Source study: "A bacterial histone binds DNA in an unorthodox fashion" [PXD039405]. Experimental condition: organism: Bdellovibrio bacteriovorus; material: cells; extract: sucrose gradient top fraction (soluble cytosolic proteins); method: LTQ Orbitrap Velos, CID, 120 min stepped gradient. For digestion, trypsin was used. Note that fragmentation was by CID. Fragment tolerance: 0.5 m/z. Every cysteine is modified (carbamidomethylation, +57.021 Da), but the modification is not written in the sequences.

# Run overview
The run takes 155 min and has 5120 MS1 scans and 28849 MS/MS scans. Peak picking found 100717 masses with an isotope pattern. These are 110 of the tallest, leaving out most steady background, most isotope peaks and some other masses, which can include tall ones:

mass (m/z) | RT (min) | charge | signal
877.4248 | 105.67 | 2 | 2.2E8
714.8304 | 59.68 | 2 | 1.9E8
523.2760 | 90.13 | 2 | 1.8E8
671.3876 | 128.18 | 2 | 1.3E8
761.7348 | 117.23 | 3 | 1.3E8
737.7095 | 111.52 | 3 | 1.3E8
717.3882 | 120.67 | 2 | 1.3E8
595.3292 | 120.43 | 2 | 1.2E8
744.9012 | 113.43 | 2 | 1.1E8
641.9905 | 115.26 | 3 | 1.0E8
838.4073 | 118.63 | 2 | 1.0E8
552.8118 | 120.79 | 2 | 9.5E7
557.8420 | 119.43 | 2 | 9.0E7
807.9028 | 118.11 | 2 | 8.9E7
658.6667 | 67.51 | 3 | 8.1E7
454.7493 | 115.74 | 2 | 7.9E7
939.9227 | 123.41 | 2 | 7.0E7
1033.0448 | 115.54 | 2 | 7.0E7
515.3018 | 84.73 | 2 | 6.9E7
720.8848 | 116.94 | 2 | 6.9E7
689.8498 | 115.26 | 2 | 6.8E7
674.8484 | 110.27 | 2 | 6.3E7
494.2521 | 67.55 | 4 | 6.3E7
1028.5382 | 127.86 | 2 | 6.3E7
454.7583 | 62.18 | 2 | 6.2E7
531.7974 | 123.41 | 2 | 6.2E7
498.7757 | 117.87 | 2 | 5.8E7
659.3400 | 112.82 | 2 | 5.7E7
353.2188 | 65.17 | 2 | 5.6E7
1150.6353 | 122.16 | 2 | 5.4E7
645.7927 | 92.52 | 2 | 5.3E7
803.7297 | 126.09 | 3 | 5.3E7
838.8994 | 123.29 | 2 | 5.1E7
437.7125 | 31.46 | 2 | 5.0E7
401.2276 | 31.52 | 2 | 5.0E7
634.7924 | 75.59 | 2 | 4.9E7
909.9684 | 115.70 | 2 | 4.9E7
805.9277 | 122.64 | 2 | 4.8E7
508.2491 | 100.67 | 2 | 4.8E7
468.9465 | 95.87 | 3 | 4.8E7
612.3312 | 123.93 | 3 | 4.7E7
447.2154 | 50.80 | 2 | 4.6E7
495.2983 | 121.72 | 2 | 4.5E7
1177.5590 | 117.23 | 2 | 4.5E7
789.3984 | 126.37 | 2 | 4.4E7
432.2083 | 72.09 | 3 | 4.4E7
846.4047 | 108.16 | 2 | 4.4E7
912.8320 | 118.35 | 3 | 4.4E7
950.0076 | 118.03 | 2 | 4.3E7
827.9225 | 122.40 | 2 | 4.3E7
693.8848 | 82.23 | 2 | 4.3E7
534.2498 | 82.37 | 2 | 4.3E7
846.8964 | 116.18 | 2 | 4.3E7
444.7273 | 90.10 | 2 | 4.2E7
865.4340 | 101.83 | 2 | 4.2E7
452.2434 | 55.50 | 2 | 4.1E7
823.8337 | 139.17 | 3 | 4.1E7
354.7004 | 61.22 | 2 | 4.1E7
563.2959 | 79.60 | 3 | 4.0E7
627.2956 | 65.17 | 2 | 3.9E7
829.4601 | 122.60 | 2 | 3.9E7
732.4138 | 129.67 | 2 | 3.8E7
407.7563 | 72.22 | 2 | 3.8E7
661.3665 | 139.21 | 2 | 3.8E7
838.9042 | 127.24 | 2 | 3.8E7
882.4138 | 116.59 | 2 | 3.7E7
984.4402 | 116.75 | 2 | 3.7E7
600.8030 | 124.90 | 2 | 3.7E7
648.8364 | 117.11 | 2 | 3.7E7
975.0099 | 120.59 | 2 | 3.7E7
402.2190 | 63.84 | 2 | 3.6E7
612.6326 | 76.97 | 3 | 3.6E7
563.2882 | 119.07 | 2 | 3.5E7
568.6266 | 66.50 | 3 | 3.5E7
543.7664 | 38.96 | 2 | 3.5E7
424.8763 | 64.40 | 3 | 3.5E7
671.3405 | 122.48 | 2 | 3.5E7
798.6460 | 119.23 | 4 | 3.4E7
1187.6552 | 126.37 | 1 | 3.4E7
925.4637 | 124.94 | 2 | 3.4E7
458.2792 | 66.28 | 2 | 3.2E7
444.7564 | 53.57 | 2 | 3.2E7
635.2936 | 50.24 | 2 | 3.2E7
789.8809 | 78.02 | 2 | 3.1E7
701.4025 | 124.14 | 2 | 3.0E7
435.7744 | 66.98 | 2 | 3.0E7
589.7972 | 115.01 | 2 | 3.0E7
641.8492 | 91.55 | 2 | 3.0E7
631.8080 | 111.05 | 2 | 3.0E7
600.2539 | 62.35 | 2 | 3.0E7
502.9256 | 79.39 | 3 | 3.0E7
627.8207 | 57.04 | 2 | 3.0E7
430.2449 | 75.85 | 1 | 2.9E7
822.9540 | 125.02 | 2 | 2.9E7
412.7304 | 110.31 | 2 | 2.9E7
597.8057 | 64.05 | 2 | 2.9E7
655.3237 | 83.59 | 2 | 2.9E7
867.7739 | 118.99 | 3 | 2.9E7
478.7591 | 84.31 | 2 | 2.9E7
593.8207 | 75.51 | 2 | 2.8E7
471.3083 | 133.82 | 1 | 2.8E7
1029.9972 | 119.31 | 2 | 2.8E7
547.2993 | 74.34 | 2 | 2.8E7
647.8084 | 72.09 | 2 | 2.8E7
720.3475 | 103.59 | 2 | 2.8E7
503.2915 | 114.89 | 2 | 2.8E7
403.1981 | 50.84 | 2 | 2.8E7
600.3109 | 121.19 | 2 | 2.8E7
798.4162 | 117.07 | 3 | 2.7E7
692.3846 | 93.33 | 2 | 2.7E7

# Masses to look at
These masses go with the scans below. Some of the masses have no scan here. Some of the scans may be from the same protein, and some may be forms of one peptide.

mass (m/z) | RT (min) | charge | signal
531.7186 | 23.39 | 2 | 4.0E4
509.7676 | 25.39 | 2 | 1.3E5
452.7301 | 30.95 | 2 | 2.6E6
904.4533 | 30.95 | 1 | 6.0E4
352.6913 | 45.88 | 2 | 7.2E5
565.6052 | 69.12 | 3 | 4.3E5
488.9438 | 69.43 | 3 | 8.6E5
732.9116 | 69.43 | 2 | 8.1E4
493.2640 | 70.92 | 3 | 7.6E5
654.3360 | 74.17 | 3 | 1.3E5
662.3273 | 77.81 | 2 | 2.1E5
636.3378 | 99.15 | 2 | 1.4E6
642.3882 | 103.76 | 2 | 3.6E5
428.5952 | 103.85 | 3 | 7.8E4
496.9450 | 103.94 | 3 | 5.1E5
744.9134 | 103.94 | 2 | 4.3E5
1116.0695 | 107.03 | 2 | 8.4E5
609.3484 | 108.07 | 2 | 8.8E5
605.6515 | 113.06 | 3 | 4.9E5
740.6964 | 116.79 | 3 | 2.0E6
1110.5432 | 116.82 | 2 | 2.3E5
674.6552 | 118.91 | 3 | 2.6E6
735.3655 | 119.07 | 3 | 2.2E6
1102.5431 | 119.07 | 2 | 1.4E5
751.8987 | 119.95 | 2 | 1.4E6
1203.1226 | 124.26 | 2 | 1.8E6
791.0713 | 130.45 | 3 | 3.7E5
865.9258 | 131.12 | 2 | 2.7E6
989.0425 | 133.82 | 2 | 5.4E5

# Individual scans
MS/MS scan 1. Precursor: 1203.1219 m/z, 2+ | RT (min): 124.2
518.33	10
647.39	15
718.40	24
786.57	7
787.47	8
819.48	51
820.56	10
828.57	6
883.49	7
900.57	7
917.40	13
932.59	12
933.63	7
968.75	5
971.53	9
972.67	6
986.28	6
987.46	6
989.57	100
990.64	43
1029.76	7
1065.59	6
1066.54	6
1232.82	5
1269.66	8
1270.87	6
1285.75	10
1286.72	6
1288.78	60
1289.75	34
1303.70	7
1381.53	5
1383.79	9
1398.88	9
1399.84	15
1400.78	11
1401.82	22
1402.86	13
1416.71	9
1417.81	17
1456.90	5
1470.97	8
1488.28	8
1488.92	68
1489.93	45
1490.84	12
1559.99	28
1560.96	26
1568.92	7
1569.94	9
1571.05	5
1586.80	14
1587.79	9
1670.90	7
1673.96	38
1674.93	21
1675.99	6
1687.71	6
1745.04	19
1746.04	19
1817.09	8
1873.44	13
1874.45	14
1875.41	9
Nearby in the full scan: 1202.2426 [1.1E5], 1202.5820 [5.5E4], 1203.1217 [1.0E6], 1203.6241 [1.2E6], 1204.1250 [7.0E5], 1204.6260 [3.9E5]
Interpreted peaks:
y5+: 518.33
y6+: 647.39
y7+: 718.40
y8+: 819.48
y9+: 932.59
y10+: 989.57
y13+: 1288.78
y14+: 1401.82
y15+: 1488.92
y16+: 1559.99
y17+: 1673.96
y18+: 1745.04
y22++: 1029.76
b10+: 917.40
b13+: 1232.82
b14+: 1303.70
b15+: 1416.71
b17+: 1586.80
y10-H2O+: 971.53
y14-H2O+: 1383.79
b10-NH3+: 900.57
b14-H2O+: 1285.75
b15-NH3+: 1399.84
b16-NH3+: 1456.90
b17-H2O+: 1568.92
b17-NH3+: 1569.94
b18-NH3+: 1670.90
y8+ 13C: 820.56
y9+ 13C: 933.63
y10+ 13C: 990.64
y13+ 13C: 1289.75
b15-NH3+ 13C: 1400.78
y14+ 13C: 1402.86
y15+ 13C: 1489.93
y16+ 13C: 1560.96
b17-NH3+ 13C: 1571.05
b17+ 13C: 1587.79
y17+ 13C: 1674.93
y18+ 13C: 1746.04
Interpretation: ISFNAGAANASIDALGLTAENVGTK (near certain, 99%)

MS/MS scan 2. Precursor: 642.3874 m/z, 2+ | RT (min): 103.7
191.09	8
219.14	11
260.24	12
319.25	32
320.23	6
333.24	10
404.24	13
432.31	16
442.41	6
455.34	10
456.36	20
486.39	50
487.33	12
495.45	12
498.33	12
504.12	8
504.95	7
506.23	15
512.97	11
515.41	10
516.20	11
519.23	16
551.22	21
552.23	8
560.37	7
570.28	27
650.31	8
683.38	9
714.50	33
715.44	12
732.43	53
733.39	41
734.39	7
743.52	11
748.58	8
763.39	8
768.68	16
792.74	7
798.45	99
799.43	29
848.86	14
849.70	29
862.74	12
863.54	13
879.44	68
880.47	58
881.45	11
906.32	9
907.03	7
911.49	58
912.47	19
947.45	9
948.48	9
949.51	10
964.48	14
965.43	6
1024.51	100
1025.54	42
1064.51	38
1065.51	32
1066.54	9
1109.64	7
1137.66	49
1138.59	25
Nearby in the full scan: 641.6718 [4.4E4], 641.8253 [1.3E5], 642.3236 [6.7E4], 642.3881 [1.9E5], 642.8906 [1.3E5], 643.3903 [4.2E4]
Interpreted peaks:
y2+: 260.24
y4+: 486.39
y6+: 714.50
b4+: 455.34
b5+: 570.28
b6+: 683.38
b7+: 798.45
b8+: 911.49
b8++: 456.36
b9+: 1024.51
b9++: 512.97
b10+: 1137.66
b10-H2O++: 560.37
a10+: 1109.64
y4+ 13C: 487.33
y6+ 13C: 715.44
b7+ 13C: 799.43
b8+ 13C: 912.47
b9+ 13C: 1025.54
b10+ 13C: 1138.59
Interpretation: GRLQDIDLLIK (near certain, 99%)

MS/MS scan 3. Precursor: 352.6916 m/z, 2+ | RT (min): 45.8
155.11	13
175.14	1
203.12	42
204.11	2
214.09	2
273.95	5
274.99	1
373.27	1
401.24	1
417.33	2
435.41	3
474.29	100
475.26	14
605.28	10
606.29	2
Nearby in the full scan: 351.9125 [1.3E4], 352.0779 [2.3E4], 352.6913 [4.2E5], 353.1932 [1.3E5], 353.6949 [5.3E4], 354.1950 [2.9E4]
Interpreted peaks: nothing assigned
Interpretation: unknown

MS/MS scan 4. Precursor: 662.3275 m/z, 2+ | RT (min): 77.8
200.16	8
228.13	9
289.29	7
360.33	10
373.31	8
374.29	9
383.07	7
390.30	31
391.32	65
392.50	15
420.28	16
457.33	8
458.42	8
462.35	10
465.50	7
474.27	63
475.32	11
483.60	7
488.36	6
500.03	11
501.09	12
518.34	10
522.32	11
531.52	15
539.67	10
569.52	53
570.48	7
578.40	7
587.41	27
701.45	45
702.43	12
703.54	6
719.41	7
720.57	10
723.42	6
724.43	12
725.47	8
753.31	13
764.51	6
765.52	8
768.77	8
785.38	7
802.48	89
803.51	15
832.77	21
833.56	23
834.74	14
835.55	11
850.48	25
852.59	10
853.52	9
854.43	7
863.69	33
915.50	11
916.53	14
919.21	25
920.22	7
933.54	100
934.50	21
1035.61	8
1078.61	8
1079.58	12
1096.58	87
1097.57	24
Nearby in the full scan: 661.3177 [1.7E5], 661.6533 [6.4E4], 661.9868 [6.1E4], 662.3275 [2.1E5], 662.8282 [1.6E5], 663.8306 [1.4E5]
Interpreted peaks:
y2+: 289.29
y3+: 360.33
y4+: 474.27
y5+: 587.41
y6+: 701.45
y7+: 802.48
y8+: 933.54
y9+: 1096.58
b2+: 228.13
b3+: 391.32
b4+: 522.32
b7+: 850.48
b9+: 1035.61
y4-NH3+: 457.33
y7-NH3+: 785.38
y8-H2O+: 915.50
y8-NH3+: 916.53
y8-H2O++: 458.42
y9-H2O+: 1078.61
y9-NH3+: 1079.58
b3-H2O+: 373.31
b3-NH3+: 374.29
b6-H2O+: 719.41
a2+: 200.16
b3+ 13C: 392.50
y4+ 13C: 475.32
y6+ 13C: 702.43
y7+ 13C: 803.51
y8+ 13C: 934.50
y9+ 13C: 1097.57
Interpretation: NLYMTNINANR (near certain, 99%)

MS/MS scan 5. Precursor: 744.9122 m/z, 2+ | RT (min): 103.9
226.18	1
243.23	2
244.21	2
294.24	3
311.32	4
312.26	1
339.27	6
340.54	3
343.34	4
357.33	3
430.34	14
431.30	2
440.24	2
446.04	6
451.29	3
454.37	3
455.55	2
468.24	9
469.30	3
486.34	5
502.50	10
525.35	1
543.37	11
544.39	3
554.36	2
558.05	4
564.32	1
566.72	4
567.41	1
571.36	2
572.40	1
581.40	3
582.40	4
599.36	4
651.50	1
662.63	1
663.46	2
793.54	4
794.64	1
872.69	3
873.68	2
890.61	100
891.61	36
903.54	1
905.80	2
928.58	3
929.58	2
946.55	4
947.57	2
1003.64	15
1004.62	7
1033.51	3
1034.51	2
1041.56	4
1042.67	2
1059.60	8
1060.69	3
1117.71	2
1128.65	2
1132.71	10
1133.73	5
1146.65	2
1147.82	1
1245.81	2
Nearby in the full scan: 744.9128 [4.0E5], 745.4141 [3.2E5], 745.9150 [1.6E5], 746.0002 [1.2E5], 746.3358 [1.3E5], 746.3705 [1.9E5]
Interpreted peaks:
y3+: 343.34
y4+: 430.34
y5+: 543.37
y7+: 793.54
y8+: 890.61
y9+: 1003.64
y9++: 502.50
y10+: 1132.71
b3+: 357.33
b4+: 486.34
b5+: 599.36
b8+: 946.55
b9+: 1059.60
b10+: 1146.65
y6-NH3+: 663.46
y8-H2O+: 872.69
b2-H2O+: 226.18
b3-H2O+: 339.27
b4-H2O+: 468.24
b5-H2O+: 581.40
b5-NH3+: 582.40
b8-H2O+: 928.58
b9-H2O+: 1041.56
b10-H2O+: 1128.65
a5+: 571.36
y4+ 13C: 431.30
y5+ 13C: 544.39
y7+ 13C: 794.64
y8+ 13C: 891.61
b8+ 13C: 947.57
y9+ 13C: 1004.62
b9+ 13C: 1060.69
y10+ 13C: 1133.73
b10+ 13C: 1147.82
Interpretation: ENIELPLHLSPAR (near certain, 99%)

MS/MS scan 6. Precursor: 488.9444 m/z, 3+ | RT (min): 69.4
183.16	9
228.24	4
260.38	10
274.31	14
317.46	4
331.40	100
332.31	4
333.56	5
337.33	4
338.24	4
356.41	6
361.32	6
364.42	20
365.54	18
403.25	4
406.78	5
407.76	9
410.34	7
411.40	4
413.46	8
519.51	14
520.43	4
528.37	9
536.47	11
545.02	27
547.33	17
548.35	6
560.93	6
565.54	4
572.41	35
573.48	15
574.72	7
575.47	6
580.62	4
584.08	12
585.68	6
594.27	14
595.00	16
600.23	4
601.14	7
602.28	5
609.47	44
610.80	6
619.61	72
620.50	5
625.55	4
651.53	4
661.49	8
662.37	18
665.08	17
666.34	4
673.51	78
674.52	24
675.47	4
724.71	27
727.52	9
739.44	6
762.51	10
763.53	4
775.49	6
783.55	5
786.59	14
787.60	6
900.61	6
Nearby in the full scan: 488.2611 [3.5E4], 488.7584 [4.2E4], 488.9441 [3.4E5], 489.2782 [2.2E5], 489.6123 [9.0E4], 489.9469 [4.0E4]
Interpreted peaks:
y2+: 260.38
y5+: 572.41
y6+: 673.51
y6++: 337.33
y7+: 786.59
y8+: 900.61
y9++: 519.51
y10++: 584.08
y11++: 619.61
b2+: 228.24
b4-H2O+: 410.34
b5-H2O+: 547.33
b6-H2O++: 331.40
b10-H2O++: 545.02
y5+ 13C: 573.48
y6+ 13C: 674.52
y7+ 13C: 787.60
Interpretation: QVAEHNITVNVLK (near certain, 99%)

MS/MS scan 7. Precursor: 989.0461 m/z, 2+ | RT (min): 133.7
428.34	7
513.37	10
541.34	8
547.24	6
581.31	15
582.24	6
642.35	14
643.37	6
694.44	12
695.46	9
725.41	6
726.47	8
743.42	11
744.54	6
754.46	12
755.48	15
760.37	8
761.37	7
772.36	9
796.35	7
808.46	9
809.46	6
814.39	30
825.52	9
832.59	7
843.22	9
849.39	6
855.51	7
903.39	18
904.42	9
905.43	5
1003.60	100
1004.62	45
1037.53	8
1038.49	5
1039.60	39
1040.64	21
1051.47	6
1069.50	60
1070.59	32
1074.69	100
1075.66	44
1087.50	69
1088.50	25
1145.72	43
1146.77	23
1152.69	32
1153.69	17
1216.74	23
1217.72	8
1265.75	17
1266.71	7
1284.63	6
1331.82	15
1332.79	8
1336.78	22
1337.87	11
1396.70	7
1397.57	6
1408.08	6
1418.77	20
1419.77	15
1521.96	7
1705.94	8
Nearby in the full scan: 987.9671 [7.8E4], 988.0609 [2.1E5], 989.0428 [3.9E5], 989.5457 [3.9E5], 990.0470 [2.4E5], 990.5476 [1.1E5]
Interpreted peaks:
y5+: 581.31
y6+: 694.44
y9+: 1003.60
y10+: 1074.69
y11+: 1145.72
y12+: 1216.74
y13+: 1331.82
y14+: 1418.77
b7+: 761.37
b9+: 903.39
b11+: 1087.50
b14+: 1396.70
b5-H2O+: 541.34
b7-H2O+: 743.42
b8-H2O+: 814.39
b11-H2O+: 1069.50
b13-H2O+: 1265.75
y5+ 13C: 582.24
b7-H2O+ 13C: 744.54
b9+ 13C: 904.42
y9+ 13C: 1004.62
b11-H2O+ 13C: 1070.59
y10+ 13C: 1075.66
b11+ 13C: 1088.50
y11+ 13C: 1146.77
y12+ 13C: 1217.72
b13-H2O+ 13C: 1266.71
y13+ 13C: 1332.79
b14+ 13C: 1397.57
y14+ 13C: 1419.77
Interpretation: TICALSDAAALPVLSFVTK (near certain, 99%)

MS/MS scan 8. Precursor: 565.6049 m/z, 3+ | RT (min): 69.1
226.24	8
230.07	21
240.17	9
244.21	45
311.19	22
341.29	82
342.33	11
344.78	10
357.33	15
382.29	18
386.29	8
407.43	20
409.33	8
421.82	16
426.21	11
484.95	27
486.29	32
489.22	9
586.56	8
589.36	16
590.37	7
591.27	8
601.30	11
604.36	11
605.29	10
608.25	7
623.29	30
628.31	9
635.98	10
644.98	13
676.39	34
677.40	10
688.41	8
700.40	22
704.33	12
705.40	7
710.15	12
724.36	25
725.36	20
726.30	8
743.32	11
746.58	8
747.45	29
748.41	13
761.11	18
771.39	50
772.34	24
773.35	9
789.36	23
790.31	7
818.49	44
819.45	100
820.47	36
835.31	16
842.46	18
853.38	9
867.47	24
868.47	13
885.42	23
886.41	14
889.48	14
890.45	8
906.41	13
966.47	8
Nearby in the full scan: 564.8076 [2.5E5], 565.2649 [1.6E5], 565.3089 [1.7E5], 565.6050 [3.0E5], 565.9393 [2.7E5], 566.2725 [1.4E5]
Interpreted peaks:
y5+: 623.29
y6+: 724.36
y7+: 853.38
b5+: 601.30
b6+: 700.40
b7+: 771.39
b7++: 386.29
b8+: 842.46
b8++: 421.82
b12++: 644.98
b14++: 761.11
b12-H2O++: 635.98
a3+: 357.33
b4+ or b9++: 486.29
b7+ 13C: 772.34
Interpretation: IRDTDVAAETSEMTR (near certain, 99%)

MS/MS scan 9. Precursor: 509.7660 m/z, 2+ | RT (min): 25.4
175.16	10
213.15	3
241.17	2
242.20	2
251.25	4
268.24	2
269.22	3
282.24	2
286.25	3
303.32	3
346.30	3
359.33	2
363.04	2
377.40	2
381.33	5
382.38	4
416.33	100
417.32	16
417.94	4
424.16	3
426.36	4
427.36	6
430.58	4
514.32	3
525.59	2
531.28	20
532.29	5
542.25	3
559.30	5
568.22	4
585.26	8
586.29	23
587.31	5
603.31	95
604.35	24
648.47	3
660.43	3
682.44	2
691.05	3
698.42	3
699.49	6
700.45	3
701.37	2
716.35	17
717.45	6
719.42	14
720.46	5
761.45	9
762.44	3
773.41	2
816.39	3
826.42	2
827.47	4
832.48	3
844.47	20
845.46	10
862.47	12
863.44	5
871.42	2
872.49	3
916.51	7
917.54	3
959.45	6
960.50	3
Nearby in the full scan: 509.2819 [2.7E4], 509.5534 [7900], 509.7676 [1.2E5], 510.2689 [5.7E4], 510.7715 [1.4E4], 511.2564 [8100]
Interpreted peaks:
y1+: 175.16
y2+: 303.32
y3+: 416.33
y4+: 531.28
y5+: 660.43
y6+: 761.45
y7+: 862.47
b3+: 359.33
b5+: 603.31
b6+: 716.35
b7+: 844.47
y2-NH3+: 286.25
y4-NH3+: 514.32
b2-NH3+: 241.17
b5-H2O+: 585.26
b5-NH3+: 586.29
b6-H2O+: 698.42
b7-H2O+: 826.42
b7-NH3+: 827.47
y3+ 13C: 417.32
y4+ 13C: 532.29
b5-NH3+ 13C: 587.31
b5+ 13C: 604.35
b6+ 13C: 717.45
y6+ 13C: 762.44
y7+ 13C: 863.44
Interpretation: RTTEDIQR (near certain, 99%)

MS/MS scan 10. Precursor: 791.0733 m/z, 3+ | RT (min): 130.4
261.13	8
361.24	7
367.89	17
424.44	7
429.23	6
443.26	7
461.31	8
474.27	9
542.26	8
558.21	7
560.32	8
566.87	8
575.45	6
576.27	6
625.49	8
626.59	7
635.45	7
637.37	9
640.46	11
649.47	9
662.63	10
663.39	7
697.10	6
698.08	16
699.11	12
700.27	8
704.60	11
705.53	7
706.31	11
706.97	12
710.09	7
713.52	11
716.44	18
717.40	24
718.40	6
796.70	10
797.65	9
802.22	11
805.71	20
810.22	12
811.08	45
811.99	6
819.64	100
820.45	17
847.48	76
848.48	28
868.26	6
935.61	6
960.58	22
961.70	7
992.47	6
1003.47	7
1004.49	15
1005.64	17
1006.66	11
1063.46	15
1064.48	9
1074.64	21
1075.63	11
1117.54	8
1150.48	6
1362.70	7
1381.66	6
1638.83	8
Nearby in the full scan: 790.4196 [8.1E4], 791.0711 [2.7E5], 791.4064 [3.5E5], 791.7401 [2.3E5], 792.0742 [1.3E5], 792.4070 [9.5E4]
Interpreted peaks:
y3+: 361.24
y4+: 474.27
y5+: 637.37
y6++: 367.89
y7+: 847.48
y7++: 424.44
y8+: 960.58
y9+: 1074.64
b8+: 935.61
b9+: 1063.46
b11++: 649.47
b12++: 706.31
b14++: 819.64
b15++: 868.26
y6-H2O+: 716.44
y6-NH3+: 717.40
y12-H2O++: 710.09
b10-H2O++: 566.87
b11-H2O++: 640.46
y6-NH3+ 13C: 718.40
y7+ 13C: 848.48
y8+ 13C: 961.70
b9+ 13C: 1064.48
y9+ 13C: 1075.63
Interpretation: AEHMGYVFQSFNLIPYLSVR (near certain, 99%)

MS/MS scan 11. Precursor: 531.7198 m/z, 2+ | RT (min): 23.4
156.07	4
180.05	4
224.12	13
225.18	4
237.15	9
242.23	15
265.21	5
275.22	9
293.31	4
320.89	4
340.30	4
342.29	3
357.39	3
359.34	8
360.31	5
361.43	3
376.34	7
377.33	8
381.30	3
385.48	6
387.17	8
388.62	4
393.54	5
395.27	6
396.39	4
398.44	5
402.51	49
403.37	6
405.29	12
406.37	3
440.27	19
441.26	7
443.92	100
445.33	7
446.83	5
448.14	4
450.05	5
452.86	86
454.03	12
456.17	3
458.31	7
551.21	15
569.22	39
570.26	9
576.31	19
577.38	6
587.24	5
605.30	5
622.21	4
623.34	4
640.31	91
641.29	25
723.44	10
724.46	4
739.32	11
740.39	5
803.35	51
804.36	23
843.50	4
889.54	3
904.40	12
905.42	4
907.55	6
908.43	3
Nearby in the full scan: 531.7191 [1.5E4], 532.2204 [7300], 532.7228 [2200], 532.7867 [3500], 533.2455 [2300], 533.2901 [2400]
Interpreted peaks:
y1+: 156.07
y2+: 293.31
y3+: 440.27
y4+: 569.22
y5+: 640.31
y6+: 803.35
y6++: 402.51
y7+: 904.40
y7++: 452.86
y2-H2O+: 275.22
y4-H2O+: 551.21
y5-H2O+: 622.21
y7-H2O++: 443.92
b3-H2O+: 242.23
b4-H2O+: 405.29
b6-H2O+: 605.30
a4+: 395.27
b4-H2O+ 13C: 406.37
y3+ 13C: 441.26
y4+ 13C: 570.26
y5+ 13C: 641.29
y6+ 13C: 804.36
y7+ 13C: 905.42
Interpretation: GTTYAEM(+15.99)HH (near certain, 99%)

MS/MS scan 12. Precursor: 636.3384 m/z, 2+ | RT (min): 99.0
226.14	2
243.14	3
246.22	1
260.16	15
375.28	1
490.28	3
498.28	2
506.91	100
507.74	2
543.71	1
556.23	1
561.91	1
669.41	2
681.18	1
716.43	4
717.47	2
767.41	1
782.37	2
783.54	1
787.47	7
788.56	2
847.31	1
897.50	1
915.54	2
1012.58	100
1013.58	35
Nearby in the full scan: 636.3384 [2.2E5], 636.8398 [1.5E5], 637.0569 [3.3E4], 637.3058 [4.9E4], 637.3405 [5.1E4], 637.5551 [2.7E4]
Interpreted peaks:
y2+: 246.22
y3+: 375.28
y4+: 490.28
y6+: 716.43
y7+: 787.47
y9+: 1012.58
y9++: 506.91
b2+: 260.16
b6+: 669.41
b2-NH3+: 243.14
y6+ 13C: 717.47
y7+ 13C: 788.56
y9+ 13C: 1013.58
Interpretation: MQPQAIIDEVK (near certain, 99%)

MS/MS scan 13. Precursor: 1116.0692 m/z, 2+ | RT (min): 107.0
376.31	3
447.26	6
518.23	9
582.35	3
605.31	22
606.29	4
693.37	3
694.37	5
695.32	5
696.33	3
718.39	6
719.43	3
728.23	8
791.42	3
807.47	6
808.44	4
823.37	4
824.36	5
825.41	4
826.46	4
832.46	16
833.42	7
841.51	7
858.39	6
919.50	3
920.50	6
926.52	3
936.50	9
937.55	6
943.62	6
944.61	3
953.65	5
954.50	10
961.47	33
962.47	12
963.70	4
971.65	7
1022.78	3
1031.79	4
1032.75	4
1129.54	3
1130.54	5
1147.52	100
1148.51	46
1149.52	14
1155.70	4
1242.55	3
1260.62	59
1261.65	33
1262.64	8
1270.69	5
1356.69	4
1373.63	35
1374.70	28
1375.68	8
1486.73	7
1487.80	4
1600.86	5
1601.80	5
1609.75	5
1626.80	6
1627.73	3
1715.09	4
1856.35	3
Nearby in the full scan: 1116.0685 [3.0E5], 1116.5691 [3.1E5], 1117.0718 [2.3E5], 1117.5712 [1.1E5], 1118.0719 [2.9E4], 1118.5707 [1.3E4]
Interpreted peaks:
y3+: 376.31
y4+: 447.26
y5+: 518.23
y6+: 605.31
y7+: 718.39
y8+: 832.46
y9+: 961.47
y11+: 1147.52
y12+: 1260.62
y13+: 1373.63
y14+: 1486.73
y15+: 1600.86
b8+: 858.39
b9+: 971.65
b11+: 1155.70
b12+: 1270.69
b15+: 1626.80
y11-H2O+: 1129.54
y11-NH3+: 1130.54
y13-NH3+: 1356.69
b7-NH3+: 728.23
b8-NH3+: 841.51
b9-H2O+: 953.65
b9-NH3+: 954.50
b15-NH3+: 1609.75
y6+ 13C: 606.29
y7+ 13C: 719.43
y8+ 13C: 833.42
y9+ 13C: 962.47
y11+ 13C: 1148.51
y12+ 13C: 1261.65
y13+ 13C: 1374.70
y14+ 13C: 1487.80
y15+ 13C: 1601.80
b15+ 13C: 1627.73
Interpretation: LQSTSNNLLIADENLSAANSR (near certain, 99%)

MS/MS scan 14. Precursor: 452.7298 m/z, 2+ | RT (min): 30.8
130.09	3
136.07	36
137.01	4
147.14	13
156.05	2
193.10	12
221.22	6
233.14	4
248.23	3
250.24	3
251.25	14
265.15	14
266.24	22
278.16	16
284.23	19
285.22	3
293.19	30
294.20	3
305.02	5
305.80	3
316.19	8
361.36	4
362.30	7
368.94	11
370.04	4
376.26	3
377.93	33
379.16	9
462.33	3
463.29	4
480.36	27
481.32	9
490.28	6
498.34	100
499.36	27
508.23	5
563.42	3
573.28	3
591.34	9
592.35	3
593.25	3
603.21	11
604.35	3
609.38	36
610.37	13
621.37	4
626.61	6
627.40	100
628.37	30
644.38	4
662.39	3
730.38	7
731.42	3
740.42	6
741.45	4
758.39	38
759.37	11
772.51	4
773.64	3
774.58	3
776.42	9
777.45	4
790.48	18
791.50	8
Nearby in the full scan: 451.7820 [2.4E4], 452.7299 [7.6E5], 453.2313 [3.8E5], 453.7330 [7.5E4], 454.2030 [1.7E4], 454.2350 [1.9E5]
Interpreted peaks:
y1+: 147.14
y2+: 284.23
y4+: 498.34
y5+: 627.40
y6+: 790.48
b3+: 278.16
b5+: 508.23
b6+: 621.37
b7+: 758.39
y1-NH3+: 130.09
y2-H2O+: 266.24
y4-H2O+: 480.36
y6-H2O+: 772.51
b5-H2O+: 490.28
b7-H2O+: 740.42
a7+: 730.38
immonium Y: 136.07
y4+ 13C: 499.36
y5+ 13C: 628.37
b7-H2O+ 13C: 741.45
b7+ 13C: 759.37
y6+ 13C: 791.50
Interpretation: GGYETLHK (near certain, 99%)

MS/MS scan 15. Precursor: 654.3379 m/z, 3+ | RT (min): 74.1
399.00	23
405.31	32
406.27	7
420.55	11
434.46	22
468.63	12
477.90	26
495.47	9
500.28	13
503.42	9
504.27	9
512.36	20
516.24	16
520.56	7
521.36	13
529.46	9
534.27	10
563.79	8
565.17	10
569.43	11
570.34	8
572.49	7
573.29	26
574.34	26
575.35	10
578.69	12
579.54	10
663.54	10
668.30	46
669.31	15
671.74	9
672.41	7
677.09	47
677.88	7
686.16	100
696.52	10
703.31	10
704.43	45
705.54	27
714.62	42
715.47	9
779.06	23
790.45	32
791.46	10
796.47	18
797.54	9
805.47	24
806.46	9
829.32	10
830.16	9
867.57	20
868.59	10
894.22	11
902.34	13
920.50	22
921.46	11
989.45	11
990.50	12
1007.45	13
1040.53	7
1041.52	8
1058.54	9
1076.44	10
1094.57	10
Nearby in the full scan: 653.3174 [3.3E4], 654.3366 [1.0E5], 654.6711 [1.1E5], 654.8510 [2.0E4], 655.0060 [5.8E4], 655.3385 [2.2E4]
Interpreted peaks:
y3+: 405.31
y4+: 534.27
y6+: 704.43
y7+: 805.47
y8+: 920.50
y9+: 1007.45
y9++: 504.27
y10+: 1094.57
b4+: 512.36
b5+: 569.43
b7+: 796.47
b7++: 399.00
b8+: 867.57
b8++: 434.46
b9++: 477.90
b10+: 1041.52
b10++: 521.36
b13++: 686.16
b14++: 714.62
b15++: 779.06
b17++: 894.22
y4-H2O+: 516.24
y5-H2O+: 573.29
b13-H2O++: 677.09
y3+ 13C: 406.27
y6+ 13C: 705.54
b7+ 13C: 797.54
y7+ 13C: 806.46
b8+ 13C: 868.59
y8+ 13C: 921.46
Interpretation: LRELGVQASSDTIGETER (near certain, 99%)

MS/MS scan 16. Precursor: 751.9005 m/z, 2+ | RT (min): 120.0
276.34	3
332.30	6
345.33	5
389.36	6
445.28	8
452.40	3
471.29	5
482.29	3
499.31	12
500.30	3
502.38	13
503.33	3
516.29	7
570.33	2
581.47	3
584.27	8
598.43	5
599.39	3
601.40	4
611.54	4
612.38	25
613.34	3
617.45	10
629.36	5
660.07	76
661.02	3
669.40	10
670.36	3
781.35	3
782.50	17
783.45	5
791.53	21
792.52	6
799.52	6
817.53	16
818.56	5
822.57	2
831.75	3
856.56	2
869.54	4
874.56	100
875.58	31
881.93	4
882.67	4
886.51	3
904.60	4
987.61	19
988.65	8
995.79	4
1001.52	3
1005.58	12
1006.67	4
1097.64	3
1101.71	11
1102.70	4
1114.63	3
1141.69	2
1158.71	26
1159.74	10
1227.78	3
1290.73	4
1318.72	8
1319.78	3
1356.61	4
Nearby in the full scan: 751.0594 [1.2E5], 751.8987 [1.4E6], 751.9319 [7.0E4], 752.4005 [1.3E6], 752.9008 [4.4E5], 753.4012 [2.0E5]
Interpreted peaks:
y2+: 276.34
y3+: 389.36
y4+: 502.38
y5+: 617.45
y7+: 817.53
y8+: 874.56
y9+: 987.61
y10+: 1101.71
y11+: 1158.71
y12+: 1318.72
y12++: 660.07
b3+: 345.33
b5+: 516.29
b6+: 629.36
b9+: 886.51
b10+: 1001.52
b11+: 1114.63
b12+: 1227.78
b13+: 1356.61
y8-H2O+: 856.56
y11-NH3+: 1141.69
b5-NH3+: 499.31
b6-NH3+: 612.38
b7-NH3+: 669.40
b8-NH3+: 782.50
b9-NH3+: 869.54
b11-NH3+: 1097.64
a6+: 601.40
b5-NH3+ 13C: 500.30
y4+ 13C: 503.33
b6-NH3+ 13C: 613.34
b7-NH3+ 13C: 670.36
b8-NH3+ 13C: 783.45
y7+ 13C: 818.56
y8+ 13C: 875.58
y9+ 13C: 988.65
y10+ 13C: 1102.70
y11+ 13C: 1159.74
y12+ 13C: 1319.78
Interpretation: ALCGNLGISDLLEK (near certain, 99%)

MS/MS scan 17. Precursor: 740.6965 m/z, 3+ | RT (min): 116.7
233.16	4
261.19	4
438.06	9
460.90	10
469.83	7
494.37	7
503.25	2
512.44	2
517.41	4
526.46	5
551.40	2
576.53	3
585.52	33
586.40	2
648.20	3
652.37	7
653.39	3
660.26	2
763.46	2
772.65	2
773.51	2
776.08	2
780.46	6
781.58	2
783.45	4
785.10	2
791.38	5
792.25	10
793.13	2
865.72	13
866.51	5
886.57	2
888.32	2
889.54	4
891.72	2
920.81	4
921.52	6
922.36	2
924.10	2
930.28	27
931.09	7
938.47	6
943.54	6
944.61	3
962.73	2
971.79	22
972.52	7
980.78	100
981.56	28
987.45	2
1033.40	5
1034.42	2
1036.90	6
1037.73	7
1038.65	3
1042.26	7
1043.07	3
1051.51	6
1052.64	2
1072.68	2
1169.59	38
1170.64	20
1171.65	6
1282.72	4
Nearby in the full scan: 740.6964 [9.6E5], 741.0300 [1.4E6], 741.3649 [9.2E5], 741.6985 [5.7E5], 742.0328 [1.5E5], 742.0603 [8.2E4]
Interpreted peaks:
y4+: 438.06
y5+: 551.40
y6+: 652.37
y7+: 780.46
y8+: 943.54
y9+: 1072.68
y10+: 1169.59
y10++: 585.52
y11+: 1282.72
y13++: 792.25
y14++: 865.72
y15++: 930.28
y16++: 980.78
b2+: 261.19
b7+: 938.47
b7++: 469.83
b8+: 1051.51
b8++: 526.46
b12++: 785.10
y7-NH3+: 763.46
b7-H2O++: 460.90
b8-H2O+: 1033.40
a2+: 233.16
y16-H2O++ or y16-NH3++: 971.79
y6+ 13C: 653.39
y7+ 13C: 781.58
y8+ 13C: 944.61
b8-H2O+ 13C: 1034.42
b8+ 13C: 1052.64
y10+ 13C: 1170.64
Interpretation: M(+15.99)LTEFYHLPEYQTLAGYK (near certain, 99%)

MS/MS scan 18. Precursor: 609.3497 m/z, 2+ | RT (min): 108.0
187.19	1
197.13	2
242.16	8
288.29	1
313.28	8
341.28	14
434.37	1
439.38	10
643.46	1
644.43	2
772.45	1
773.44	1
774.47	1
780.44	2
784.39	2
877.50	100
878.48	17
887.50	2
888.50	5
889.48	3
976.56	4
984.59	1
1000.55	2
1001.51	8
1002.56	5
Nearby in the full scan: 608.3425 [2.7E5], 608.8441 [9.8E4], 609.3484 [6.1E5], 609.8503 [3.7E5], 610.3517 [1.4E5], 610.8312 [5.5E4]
Interpreted peaks:
y4+: 434.37
y8+: 877.50
y8++: 439.38
y9+: 976.56
b3+: 242.16
b4+: 341.28
b10+: 984.59
a4+: 313.28
y8+ 13C: 878.48
Interpretation: GALVPFAQSLSK (very likely, 90%)

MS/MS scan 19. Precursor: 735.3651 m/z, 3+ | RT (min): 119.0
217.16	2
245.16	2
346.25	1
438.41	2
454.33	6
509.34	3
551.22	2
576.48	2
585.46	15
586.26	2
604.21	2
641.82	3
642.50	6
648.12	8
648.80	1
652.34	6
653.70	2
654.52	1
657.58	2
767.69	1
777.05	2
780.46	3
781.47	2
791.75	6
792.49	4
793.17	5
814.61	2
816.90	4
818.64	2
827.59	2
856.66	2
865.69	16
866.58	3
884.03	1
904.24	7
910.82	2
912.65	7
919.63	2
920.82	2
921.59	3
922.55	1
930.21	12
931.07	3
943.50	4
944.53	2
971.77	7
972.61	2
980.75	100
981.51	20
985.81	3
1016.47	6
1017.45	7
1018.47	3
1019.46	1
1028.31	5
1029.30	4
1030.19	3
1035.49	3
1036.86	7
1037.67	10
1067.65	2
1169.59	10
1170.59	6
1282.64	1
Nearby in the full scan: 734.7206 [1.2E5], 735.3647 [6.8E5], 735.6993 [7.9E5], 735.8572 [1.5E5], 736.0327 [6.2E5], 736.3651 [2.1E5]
Relative to scan 17, the neutral mass is about 15.99 Da lighter. The peaks in common include scan 17's y7+, y8+, y10+, y10++, y11+, y14++, y15++ and y16++. Shifted by that mass: scan 17's b8+ to 1035.49.
Interpreted peaks:
y4+: 438.41
y5+: 551.22
y6+: 652.34
y7+: 780.46
y8+: 943.50
y10+: 1169.59
y10++: 585.46
y11+: 1282.64
y11++: 641.82
y14++: 865.69
y15++: 930.21
y16++: 980.75
b8+: 1035.49
b8-H2O+: 1017.45
a2+: 217.16
y8+ 13C: 944.53
b8-H2O+ 13C: 1018.47
y10+ 13C: 1170.59
Interpretation: MLTEFYHLPEYQTLAGYK (near certain, 99%)

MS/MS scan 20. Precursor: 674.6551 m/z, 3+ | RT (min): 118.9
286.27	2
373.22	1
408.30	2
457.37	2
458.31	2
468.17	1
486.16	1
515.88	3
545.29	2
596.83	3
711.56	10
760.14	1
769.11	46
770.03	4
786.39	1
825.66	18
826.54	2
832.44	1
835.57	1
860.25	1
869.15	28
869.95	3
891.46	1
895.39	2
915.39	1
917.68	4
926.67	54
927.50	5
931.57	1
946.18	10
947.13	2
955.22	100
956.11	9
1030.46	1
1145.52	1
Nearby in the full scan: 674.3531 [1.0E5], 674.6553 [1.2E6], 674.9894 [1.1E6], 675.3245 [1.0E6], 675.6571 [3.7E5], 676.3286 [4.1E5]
Interpreted peaks:
y4+: 545.29
y8+: 1030.46
y8++: 515.88
y9+: 1145.52
y11++: 711.56
y12++: 769.11
y13++: 825.66
y14++: 869.15
y15++: 926.67
y16++: 955.22
y15-H2O++: 917.68
y16-H2O++: 946.18
Interpretation: IGDSIDYLDDEIQHNFK (near certain, 99%)

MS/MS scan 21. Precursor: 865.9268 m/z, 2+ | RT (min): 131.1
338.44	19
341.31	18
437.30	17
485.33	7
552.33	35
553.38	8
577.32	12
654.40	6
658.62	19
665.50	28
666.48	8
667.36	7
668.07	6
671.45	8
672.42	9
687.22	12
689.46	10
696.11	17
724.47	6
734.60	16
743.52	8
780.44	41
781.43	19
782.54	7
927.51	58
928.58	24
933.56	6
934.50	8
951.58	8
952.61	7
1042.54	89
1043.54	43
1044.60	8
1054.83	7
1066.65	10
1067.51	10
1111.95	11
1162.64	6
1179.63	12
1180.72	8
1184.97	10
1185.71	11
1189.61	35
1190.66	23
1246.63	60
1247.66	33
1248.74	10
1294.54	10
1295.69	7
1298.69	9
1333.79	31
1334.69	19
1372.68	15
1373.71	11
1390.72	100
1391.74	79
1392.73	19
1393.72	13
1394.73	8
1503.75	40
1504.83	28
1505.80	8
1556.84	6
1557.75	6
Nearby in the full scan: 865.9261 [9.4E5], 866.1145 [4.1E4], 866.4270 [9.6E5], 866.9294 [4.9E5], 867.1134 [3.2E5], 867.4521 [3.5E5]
Interpreted peaks:
y3+: 437.30
y4+: 552.33
y5+: 665.50
y6+: 780.44
y7+: 927.51
y8+: 1042.54
y9+: 1189.61
y10+: 1246.63
y11+: 1333.79
y12+: 1390.72
y12++: 696.11
y13+: 1503.75
b3+: 341.31
b5+: 485.33
b7+: 689.46
b9+: 951.58
b10+: 1066.65
b11+: 1179.63
b12+: 1294.54
b14+: 1556.84
y12-H2O+: 1372.68
y13-H2O++: 743.52
b7-H2O+: 671.45
b7-NH3+: 672.42
b9-H2O+: 933.56
b9-NH3+: 934.50
b11-NH3+: 1162.64
y4+ 13C: 553.38
y5+ 13C: 666.48
y6+ 13C: 781.43
y7+ 13C: 928.58
y8+ 13C: 1043.54
b11+ 13C: 1180.72
y9+ 13C: 1190.66
y10+ 13C: 1247.66
b12+ 13C: 1295.69
y11+ 13C: 1334.69
y12-H2O+ 13C: 1373.71
y12+ 13C: 1391.74
y13+ 13C: 1504.83
b14+ 13C: 1557.75
Interpretation: NILGSGFDFDLDVYR (near certain, 99%)

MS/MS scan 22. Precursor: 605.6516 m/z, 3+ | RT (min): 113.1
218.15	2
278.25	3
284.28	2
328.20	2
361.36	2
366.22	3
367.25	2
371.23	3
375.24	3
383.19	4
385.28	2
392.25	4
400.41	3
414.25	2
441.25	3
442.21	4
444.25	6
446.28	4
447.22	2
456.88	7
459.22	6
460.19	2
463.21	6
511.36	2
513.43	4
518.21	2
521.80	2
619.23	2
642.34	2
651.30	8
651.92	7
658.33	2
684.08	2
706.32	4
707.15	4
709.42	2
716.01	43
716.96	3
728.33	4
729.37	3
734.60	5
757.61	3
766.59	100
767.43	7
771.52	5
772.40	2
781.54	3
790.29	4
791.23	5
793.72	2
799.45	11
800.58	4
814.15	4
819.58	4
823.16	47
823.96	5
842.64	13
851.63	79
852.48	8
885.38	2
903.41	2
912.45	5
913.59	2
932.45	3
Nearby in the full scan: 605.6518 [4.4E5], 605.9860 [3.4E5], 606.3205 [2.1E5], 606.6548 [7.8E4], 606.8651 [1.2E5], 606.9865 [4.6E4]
Interpreted peaks:
y2+: 218.15
y4+: 444.25
y6+: 728.33
y8+: 912.45
y8++: 456.88
y11++: 651.30
y12++: 716.01
y13++: 766.59
y14++: 823.16
y15++: 851.63
b3+: 284.28
b4+: 385.28
b8+: 903.41
y15-H2O++: 842.64
y7+ or b14++: 799.45
y8+ 13C: 913.59
Interpretation: LGLTEEFILAM(+15.99)HPEAK (near certain, 99%)

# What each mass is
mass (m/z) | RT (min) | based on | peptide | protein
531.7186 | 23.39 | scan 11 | GTTYAEM(+15.99)HH | nuoF
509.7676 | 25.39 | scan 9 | RTTEDIQR | Uncharacterized protein (A0A1Z3NB28)
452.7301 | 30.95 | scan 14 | GGYETLHK | nuoF
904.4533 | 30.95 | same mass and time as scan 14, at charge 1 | GGYETLHK | nuoF
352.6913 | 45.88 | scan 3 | unknown | -
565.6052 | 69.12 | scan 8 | IRDTDVAAETSEMTR | fliC4
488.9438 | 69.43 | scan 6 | QVAEHNITVNVLK | fabG
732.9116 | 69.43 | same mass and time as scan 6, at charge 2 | QVAEHNITVNVLK | fabG
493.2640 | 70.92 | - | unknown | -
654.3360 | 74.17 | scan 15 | LRELGVQASSDTIGETER | fliC4
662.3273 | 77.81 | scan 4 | NLYMTNINANR | fliC4
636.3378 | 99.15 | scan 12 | MQPQAIIDEVK | nuoF
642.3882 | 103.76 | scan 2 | GRLQDIDLLIK | nuoF
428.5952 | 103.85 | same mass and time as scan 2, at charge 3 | GRLQDIDLLIK | nuoF
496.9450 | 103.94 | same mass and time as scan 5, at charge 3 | ENIELPLHLSPAR | ABC-type antimicrobial peptide transporter, ATPase component (Q6MNW9)
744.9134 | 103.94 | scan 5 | ENIELPLHLSPAR | ABC-type antimicrobial peptide transporter, ATPase component (Q6MNW9)
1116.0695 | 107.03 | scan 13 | LQSTSNNLLIADENLSAANSR | fliC4
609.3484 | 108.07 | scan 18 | GALVPFAQSLSK | fabG
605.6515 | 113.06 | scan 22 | LGLTEEFILAM(+15.99)HPEAK | fabG
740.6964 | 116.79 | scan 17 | M(+15.99)LTEFYHLPEYQTLAGYK | nuoF
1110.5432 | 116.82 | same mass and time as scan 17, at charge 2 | M(+15.99)LTEFYHLPEYQTLAGYK | nuoF
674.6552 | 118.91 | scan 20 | IGDSIDYLDDEIQHNFK | fabG
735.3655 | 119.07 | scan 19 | MLTEFYHLPEYQTLAGYK | nuoF
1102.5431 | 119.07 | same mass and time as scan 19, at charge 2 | MLTEFYHLPEYQTLAGYK | nuoF
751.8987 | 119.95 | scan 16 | ALCGNLGISDLLEK | ABC-type antimicrobial peptide transporter, ATPase component (Q6MNW9)
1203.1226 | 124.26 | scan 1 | ISFNAGAANASIDALGLTAENVGTK | fliC4
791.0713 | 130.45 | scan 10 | AEHMGYVFQSFNLIPYLSVR | ABC-type antimicrobial peptide transporter, ATPase component (Q6MNW9)
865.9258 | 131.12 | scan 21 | NILGSGFDFDLDVYR | nuoF
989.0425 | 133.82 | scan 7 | TICALSDAAALPVLSFVTK | nuoF

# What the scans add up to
- Scans 1, 4, 8, 13 and 15: 5 peptides of Flagellin (fliC4, Q6H8R2). These scans cover residues 17-27, 92-109, 160-184 and 215-250 of its 277 residues.
- Scans 2, 7, 11, 12, 14, 17, 19 and 21: 7 peptides of NADH-quinone oxidoreductase subunit F (nuoF, Q6MIR7). These scans cover residues 6-23, 26-33, 37-47, 149-163, 367-377, 386-404 and 422-430 of its 430 residues.
- Scans 5, 10 and 16: 3 peptides of ABC-type antimicrobial peptide transporter, ATPase component (Bd1111, Q6MNW9). These scans cover residues 85-117 and 132-145 of its 229 residues.
- Scans 6, 18, 20 and 22: 4 peptides of 3-ketoacyl-acyl carrier protein reductase (fabG, Q6MQQ5). These scans cover residues 108-124 and 163-203 of its 250 residues.